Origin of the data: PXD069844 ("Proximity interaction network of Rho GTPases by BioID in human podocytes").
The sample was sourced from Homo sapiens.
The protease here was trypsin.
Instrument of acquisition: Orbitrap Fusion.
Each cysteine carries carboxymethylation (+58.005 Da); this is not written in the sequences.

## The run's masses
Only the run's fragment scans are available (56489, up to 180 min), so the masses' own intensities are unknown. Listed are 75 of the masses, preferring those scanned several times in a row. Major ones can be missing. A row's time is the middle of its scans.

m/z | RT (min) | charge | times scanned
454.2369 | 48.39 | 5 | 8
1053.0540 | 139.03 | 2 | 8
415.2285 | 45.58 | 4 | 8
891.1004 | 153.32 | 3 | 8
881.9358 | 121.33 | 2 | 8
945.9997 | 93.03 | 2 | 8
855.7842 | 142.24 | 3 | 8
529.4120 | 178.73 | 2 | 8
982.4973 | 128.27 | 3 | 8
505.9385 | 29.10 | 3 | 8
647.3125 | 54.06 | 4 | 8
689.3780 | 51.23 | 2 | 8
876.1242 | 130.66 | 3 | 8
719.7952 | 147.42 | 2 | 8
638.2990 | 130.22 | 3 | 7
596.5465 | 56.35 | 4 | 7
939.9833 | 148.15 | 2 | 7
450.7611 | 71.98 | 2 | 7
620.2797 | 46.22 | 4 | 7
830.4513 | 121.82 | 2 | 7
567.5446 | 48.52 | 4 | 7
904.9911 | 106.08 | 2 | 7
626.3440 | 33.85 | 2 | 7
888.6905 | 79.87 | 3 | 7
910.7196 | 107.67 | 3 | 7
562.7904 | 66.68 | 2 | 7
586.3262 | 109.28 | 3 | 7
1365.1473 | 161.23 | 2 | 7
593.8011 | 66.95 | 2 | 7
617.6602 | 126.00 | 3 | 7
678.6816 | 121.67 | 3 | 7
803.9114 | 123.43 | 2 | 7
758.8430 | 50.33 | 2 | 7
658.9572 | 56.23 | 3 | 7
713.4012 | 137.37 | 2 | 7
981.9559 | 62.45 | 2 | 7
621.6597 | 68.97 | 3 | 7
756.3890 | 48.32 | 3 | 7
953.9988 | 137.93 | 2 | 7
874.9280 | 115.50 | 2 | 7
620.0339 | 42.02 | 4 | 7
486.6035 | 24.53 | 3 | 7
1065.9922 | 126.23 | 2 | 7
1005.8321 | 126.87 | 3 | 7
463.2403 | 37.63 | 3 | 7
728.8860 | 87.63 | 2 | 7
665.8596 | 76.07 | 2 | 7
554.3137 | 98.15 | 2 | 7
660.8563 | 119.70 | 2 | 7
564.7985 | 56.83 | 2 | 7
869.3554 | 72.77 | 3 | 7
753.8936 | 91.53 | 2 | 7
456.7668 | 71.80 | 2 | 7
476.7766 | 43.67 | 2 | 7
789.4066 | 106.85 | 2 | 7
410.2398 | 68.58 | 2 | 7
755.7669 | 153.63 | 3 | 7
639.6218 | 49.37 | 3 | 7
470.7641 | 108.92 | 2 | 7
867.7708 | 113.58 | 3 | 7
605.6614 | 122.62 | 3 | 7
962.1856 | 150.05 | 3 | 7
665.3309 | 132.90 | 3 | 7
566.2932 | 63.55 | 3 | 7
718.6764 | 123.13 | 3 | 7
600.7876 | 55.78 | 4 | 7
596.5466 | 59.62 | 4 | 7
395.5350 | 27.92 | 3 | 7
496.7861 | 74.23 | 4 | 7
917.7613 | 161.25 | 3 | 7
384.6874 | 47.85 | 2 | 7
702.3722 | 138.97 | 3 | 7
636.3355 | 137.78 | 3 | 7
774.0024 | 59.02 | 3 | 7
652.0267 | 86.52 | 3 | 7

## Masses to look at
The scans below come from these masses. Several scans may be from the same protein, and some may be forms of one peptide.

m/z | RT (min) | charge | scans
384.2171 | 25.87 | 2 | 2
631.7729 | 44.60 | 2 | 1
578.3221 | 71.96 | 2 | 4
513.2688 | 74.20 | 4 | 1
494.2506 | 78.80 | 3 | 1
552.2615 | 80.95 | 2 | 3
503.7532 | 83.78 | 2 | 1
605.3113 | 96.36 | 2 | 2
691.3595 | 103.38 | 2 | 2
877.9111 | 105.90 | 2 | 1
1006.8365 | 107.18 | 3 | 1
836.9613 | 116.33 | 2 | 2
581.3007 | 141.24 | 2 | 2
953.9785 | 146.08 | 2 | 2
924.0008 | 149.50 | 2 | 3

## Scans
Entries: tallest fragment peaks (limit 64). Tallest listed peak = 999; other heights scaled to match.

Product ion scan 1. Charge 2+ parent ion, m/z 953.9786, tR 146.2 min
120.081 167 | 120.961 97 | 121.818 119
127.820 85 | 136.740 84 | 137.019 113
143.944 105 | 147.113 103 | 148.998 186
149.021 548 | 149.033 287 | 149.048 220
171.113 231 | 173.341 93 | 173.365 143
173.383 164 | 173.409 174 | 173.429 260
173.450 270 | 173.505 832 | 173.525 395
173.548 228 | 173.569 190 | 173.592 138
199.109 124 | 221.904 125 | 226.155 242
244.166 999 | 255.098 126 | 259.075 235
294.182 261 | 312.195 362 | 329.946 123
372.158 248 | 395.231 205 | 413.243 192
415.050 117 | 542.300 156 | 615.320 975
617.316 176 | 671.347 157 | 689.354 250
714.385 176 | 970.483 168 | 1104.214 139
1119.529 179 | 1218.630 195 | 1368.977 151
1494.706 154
Peak labels: y2 at 244.17; y5 at 615.32; b3 at 312.20; b3-H2O at 294.18; b6 at 689.35; internal PCI at 372.16; y2-H2O at 226.16; internal PC at 259.08; a2 at 171.11; b4-H2O at 395.23; y10 at 1218.63; b4 at 413.24; y9 at 1119.53; y6 at 714.39; immonium F at 120.08; b6-H2O at 671.35; b5-H2O at 542.30; y12 at 1494.71; b2 at 199.11; y1 at 147.11
Call: TPITFEVEEFVPCIPK (confidence 0.99)
Source protein: Dedicator of cytokinesis protein 9 (DOCK9, Q9BZ29)

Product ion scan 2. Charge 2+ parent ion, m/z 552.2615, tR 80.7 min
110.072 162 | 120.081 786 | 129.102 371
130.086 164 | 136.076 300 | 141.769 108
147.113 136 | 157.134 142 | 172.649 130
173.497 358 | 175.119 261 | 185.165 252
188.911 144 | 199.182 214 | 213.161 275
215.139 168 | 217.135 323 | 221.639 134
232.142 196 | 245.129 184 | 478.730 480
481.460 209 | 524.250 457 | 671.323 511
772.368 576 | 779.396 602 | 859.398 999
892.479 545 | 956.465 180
Peak labels: y7 at 859.40; immonium F at 120.08; y6 at 772.37; y5 at 671.32; y8^2 at 478.73; y4 at 524.25; a2 at 217.14; immonium Y at 136.08; y1 at 175.12; y2 at 232.14; b2 at 245.13
Call: FPSTFYEGR (confidence 0.99)
Source protein: Dedicator of cytokinesis protein 9 (DOCK9, Q9BZ29)

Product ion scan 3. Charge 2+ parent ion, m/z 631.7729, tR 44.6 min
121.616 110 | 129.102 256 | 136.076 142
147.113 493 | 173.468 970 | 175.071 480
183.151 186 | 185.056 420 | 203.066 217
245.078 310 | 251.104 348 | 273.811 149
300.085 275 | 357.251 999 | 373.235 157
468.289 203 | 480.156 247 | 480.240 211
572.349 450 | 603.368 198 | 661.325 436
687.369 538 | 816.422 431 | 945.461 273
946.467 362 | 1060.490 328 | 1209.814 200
Peak labels: y3 at 357.25; y6 at 687.37; y1 at 147.11; a2 at 175.07; y5 at 572.35; y7 at 816.42; b2-H2O at 185.06; y9 at 1060.49; internal DE at 245.08; b3-H2O at 300.09; y8 at 945.46; y1-H2O at 129.10; b2 at 203.07; y4-NH3 at 468.29
Call: DSDEEDSQPLK (confidence 0.99)
Source protein: Dedicator of cytokinesis protein 9 (DOCK9, Q9BZ29)

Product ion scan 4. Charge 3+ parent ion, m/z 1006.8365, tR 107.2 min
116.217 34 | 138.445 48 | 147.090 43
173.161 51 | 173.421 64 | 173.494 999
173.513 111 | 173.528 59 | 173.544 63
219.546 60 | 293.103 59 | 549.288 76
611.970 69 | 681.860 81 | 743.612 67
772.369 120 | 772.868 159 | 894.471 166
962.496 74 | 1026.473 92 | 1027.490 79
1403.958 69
Peak labels: b8 at 894.47; y14^2 iso1 at 772.87; y14^2 at 772.37; y9 at 1026.47; b13^2 at 681.86; y5 at 549.29
Call: VVTSEQHIPVSANLPSGYLGYQELGM[Oxidation]GR (confidence 0.60); else anything else (confidence 0.40)
Source protein: Dedicator of cytokinesis protein 9 (DOCK9, Q9BZ29), if the peptide is right

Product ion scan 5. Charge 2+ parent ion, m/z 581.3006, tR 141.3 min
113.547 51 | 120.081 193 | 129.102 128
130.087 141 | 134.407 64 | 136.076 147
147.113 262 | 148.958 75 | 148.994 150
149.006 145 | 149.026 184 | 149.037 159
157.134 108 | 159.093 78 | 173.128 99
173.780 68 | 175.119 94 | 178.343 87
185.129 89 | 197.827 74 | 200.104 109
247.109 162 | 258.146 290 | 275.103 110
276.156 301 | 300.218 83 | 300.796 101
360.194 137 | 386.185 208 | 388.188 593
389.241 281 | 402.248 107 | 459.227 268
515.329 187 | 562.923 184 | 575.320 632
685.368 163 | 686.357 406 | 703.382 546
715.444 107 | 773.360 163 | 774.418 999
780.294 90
Peak labels: y6 at 774.42; y4 at 575.32; b3 at 388.19; y5 at 703.38; y5-NH3 at 686.36; y2 at 276.16; y2-H2O at 258.15; y3 at 389.24; b4 at 459.23; y1 at 147.11; internal AQW at 386.19; b6 at 773.36; y5-H2O at 685.37; a2 at 247.11; immonium Y at 136.08; y1-NH3 at 130.09; a3 at 360.19; y1-H2O at 129.10; b2 at 275.10; internal AQ at 200.10; internal LA-CO at 157.13; internal LA at 185.13; immonium W at 159.09
Call: [Gln->pyro-Glu]-QYLAQWLEK (confidence 0.99)
Source protein: Signal transducer and activator of transcription 1-alpha/beta (STAT1, P42224)

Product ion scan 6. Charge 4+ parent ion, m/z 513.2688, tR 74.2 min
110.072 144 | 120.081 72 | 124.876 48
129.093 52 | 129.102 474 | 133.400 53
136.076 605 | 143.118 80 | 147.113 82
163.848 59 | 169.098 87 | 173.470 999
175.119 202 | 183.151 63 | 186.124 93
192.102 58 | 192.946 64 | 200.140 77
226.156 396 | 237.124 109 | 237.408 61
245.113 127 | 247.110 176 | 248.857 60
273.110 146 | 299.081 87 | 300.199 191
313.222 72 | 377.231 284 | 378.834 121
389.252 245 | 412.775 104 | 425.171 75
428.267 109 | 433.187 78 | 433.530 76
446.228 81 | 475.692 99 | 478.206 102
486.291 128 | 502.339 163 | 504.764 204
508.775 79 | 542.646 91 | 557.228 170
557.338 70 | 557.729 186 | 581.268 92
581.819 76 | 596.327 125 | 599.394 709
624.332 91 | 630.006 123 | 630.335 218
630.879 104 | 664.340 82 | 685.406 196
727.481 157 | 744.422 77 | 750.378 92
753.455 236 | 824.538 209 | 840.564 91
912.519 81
Peak labels: y5 at 599.39; immonium Y at 136.08; y3 at 389.25; y7 at 824.54; y1 at 175.12; y5^2 at 300.20; b9^2 iso1 at 557.73; b2-H2O at 247.11; b9^2 at 557.23; y4 at 502.34; y6 at 727.48; immonium H at 110.07; a2 at 237.12; y11^2 at 630.88; y7^2 at 412.78; y3-H2O^2 at 186.12; precursor-H2O^4 at 508.78
Call: YTCHVQHEGLPKPLTLR (confidence 0.99)
Source protein: HLA class I histocompatibility antigen, A alpha chain (HLA-A, P04439) (or a close relative)

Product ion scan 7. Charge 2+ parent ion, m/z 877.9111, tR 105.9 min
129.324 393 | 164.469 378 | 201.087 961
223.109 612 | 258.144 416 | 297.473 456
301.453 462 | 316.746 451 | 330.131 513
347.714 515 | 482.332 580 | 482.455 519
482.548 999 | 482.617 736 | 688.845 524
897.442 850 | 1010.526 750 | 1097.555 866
Peak labels: b2 at 201.09; y9 at 1097.56; y7 at 897.44; y8 at 1010.53; b3 at 330.13
Call: AEEEAQSLFVTECIK (confidence 0.90)
Source protein: Dedicator of cytokinesis protein 9 (DOCK9, Q9BZ29)

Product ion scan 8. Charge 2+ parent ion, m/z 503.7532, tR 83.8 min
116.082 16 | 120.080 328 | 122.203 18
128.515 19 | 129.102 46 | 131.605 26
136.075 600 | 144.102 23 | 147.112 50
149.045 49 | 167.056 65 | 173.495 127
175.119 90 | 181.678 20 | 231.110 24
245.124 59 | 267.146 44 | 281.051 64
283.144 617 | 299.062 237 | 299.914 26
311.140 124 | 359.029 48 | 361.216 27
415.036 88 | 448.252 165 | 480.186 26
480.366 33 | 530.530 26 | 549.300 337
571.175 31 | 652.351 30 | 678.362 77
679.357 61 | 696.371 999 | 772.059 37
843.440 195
Peak labels: y6 at 696.37; a2 at 283.14; immonium Y at 136.08; y5 at 549.30; immonium F at 120.08; y7 at 843.44; y4 at 448.25; b2 at 311.14; y1 at 175.12; y6-H2O at 678.36; y2-NH3 at 245.12; y3 at 361.22
Call: YFFTSVSR (confidence 0.99)
Source protein: HLA class I histocompatibility antigen, A alpha chain (HLA-A, P04439)

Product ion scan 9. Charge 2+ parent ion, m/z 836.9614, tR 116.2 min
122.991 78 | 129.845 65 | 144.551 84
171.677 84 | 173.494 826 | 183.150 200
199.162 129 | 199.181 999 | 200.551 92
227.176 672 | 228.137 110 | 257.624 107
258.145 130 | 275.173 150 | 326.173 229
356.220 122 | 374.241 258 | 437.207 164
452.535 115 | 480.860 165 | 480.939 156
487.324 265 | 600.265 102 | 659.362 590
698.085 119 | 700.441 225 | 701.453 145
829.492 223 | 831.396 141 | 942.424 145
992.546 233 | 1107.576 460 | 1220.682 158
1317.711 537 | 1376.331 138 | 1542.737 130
Peak labels: a2 at 199.18; b2 at 227.18; y11^2 at 659.36; y11 at 1317.71; y9 at 1107.58; y4 at 487.32; y3 at 374.24; y8 at 992.55; internal PLD at 326.17; y6 at 700.44; y7 at 829.49; y2 at 275.17; y2-NH3 at 258.15; b3 at 356.22; internal VQ at 228.14
Call: LIEPLDYENVIVQK (confidence 0.99)
Source protein: Dedicator of cytokinesis protein 9 (DOCK9, Q9BZ29)

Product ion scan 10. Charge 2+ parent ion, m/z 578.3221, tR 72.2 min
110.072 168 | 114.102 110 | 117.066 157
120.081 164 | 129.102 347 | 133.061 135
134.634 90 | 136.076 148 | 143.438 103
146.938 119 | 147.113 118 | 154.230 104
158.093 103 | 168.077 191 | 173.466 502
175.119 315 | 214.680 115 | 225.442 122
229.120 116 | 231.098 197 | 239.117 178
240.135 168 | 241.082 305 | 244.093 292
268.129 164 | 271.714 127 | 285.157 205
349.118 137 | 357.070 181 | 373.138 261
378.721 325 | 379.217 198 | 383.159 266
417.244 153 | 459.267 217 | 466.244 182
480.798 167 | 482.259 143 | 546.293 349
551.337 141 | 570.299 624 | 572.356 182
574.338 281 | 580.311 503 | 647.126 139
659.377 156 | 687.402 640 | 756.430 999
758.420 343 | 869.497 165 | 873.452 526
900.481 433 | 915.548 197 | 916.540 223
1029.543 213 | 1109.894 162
Peak labels: no assignments
Call: no confident match

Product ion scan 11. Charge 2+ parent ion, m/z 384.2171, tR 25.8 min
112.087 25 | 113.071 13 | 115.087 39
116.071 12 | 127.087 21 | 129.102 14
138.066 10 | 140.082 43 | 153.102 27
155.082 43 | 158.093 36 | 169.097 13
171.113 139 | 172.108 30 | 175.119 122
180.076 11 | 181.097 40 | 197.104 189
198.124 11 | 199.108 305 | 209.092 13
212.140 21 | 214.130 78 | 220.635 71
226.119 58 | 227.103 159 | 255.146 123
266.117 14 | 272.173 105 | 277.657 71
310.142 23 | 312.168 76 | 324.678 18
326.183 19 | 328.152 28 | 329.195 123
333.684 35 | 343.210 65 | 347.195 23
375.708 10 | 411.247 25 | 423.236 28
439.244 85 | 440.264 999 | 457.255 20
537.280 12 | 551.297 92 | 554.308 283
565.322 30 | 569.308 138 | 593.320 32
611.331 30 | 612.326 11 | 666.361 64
Peak labels: y5 at 554.31; b2-NH3 at 197.10; y3 at 329.20; y1 at 175.12; b4 at 439.24; b2 at 214.13; y3-NH3 at 312.17; y5^2 at 277.66; y1-NH3 at 158.09; b6 at 593.32; y6 at 611.33; a6 at 565.32; a4 at 411.25; immonium R-NH3 at 112.09; y4 at 457.26; y5-NH3 at 537.28; precursor-NH3^2 at 375.71
Call: RGPQPGR (confidence 0.95)
Source protein: Leucine-rich repeat-containing protein 7 (LRRC7, Q96NW7) (or a close relative)

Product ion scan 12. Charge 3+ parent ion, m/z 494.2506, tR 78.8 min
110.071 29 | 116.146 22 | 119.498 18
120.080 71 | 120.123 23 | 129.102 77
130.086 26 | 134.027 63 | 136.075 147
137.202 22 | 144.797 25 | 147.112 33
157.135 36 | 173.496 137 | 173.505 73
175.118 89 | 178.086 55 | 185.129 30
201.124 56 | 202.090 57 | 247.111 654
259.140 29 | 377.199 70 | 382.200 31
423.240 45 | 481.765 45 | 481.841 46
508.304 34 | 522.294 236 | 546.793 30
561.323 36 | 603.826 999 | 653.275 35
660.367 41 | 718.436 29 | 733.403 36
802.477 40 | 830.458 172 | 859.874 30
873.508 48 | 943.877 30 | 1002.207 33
Peak labels: y11^2 at 603.83; a2 at 247.11; y8 at 830.46; immonium Y at 136.08; y1 at 175.12; immonium F at 120.08; a1 at 134.03; y3 at 423.24; y12^2 at 660.37; y7 at 733.40; y2-NH3 at 259.14
Call: CIYGRPGGPVFTR (confidence 0.99)
Source protein: Dedicator of cytokinesis protein 9 (DOCK9, Q9BZ29)

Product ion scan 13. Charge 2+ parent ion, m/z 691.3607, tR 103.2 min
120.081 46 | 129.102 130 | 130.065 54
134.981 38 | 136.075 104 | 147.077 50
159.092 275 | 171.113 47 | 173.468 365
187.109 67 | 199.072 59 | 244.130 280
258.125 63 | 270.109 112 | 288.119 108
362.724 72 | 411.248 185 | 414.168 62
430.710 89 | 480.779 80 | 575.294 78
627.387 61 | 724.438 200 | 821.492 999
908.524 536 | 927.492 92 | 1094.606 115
Peak labels: y7 at 821.49; y8 at 908.52; immonium W at 159.09; y6 at 724.44; y7^2 at 411.25; y9 at 1094.61; b3-H2O at 270.11; b3 at 288.12; y6^2 at 362.72; internal AW at 258.13; y5 at 627.39; b2-H2O at 199.07
Call: ESAWSPPPIEIR (confidence 0.90)
Source protein: Protein ELYS (AHCTF1, Q8WYP5)

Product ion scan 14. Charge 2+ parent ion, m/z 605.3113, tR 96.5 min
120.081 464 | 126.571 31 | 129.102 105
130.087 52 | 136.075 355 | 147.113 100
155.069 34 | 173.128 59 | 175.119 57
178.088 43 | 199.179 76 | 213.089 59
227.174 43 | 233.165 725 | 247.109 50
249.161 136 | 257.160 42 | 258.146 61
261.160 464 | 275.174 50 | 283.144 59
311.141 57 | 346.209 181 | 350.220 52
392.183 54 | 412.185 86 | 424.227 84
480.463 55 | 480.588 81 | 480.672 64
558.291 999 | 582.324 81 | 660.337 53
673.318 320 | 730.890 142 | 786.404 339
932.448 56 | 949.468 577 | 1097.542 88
Peak labels: y5 at 558.29; a2 at 233.17; y8 at 949.47; immonium F at 120.08; b2 at 261.16; immonium Y at 136.08; y7 at 786.40; y6 at 673.32; y3 at 346.21; y1-H2O at 129.10; y1 at 147.11; internal PDAQ at 412.19; b3 at 424.23; y2-NH3 at 258.15; internal FY-CO at 283.14; internal DP at 213.09; internal FY at 311.14; y8-NH3 at 932.45; internal YLD at 392.18; y1-NH3 at 130.09; y2 at 275.17
Call: LFYLDPDAQK (confidence 0.99)
Source protein: Dedicator of cytokinesis protein 9 (DOCK9, Q9BZ29)

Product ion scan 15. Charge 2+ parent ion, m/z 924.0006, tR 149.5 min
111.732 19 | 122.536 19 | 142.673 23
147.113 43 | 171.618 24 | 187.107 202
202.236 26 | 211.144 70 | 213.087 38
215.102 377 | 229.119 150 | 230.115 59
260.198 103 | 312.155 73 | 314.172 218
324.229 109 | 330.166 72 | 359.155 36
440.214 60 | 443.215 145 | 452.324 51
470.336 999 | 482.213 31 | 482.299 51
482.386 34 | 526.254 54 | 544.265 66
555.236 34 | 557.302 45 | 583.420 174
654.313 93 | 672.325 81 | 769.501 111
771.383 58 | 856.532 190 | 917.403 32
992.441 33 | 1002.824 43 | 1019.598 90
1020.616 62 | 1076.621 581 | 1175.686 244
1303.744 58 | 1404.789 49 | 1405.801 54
Peak labels: y4 at 470.34; y9 at 1076.62; b2 at 215.10; y10 at 1175.69; b3 at 314.17; a2 at 187.11; y7 at 856.53; y5 at 583.42; internal VE at 229.12; b4 at 443.22; y6 at 769.50; internal LPL at 324.23; y2 at 260.20; b6-H2O at 654.31; y8 at 1019.60; b6 at 672.33; internal VET-H2O at 312.16; internal VET at 330.17; internal LP at 211.14; b5 at 544.27; internal TQ at 230.12; y11 at 1303.74; b7 at 771.38; y12 iso1 at 1405.80; b5-H2O at 526.25; y4-H2O at 452.32; y12 at 1404.79; y1 at 147.11; internal ETQ at 359.16
Call: DVVETQVGYSWLPLLK (confidence 0.99)
Source protein: Dedicator of cytokinesis protein 9 (DOCK9, Q9BZ29)

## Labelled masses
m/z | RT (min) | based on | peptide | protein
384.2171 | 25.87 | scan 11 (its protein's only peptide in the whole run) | RGPQPGR | LRRC7 (or a close relative) (rests on one peptide)
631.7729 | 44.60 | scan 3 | DSDEEDSQPLK | DOCK9
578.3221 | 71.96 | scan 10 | no label | -
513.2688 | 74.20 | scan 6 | YTCHVQHEGLPKPLTLR | HLA-A (or a close relative)
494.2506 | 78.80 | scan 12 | CIYGRPGGPVFTR | DOCK9
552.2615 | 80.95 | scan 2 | FPSTFYEGR | DOCK9
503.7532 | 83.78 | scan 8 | YFFTSVSR | HLA-A
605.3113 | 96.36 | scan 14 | LFYLDPDAQK | DOCK9
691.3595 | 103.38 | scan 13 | ESAWSPPPIEIR | AHCTF1
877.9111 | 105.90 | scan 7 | AEEEAQSLFVTECIK | DOCK9
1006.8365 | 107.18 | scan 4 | VVTSEQHIPVSANLPSGYLGYQELGM[Oxidation]GR (uncertain) | DOCK9, if the peptide is right
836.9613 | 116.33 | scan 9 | LIEPLDYENVIVQK | DOCK9
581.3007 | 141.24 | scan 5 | [Gln->pyro-Glu]-QYLAQWLEK | STAT1
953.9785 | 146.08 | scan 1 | TPITFEVEEFVPCIPK | DOCK9
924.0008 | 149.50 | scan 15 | DVVETQVGYSWLPLLK | DOCK9

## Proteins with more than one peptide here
- Scans 1, 2, 3, 7, 9, 12, 14 and 15: 8 peptides of Dedicator of cytokinesis protein 9 (DOCK9, Q9BZ29). These scans cover residues 48-61, 101-115, 338-347, 616-631, 672-695, 749-764 and 1463-1471 of its 2069 residues. Scan 4 may belong here too.
- Scans 6 and 8: 2 peptides of HLA class I histocompatibility antigen, A alpha chain (HLA-A, P04439). These scans cover residues 31-38 and 281-297 of its 365 residues. 1 of the peptides could also come from a close relative.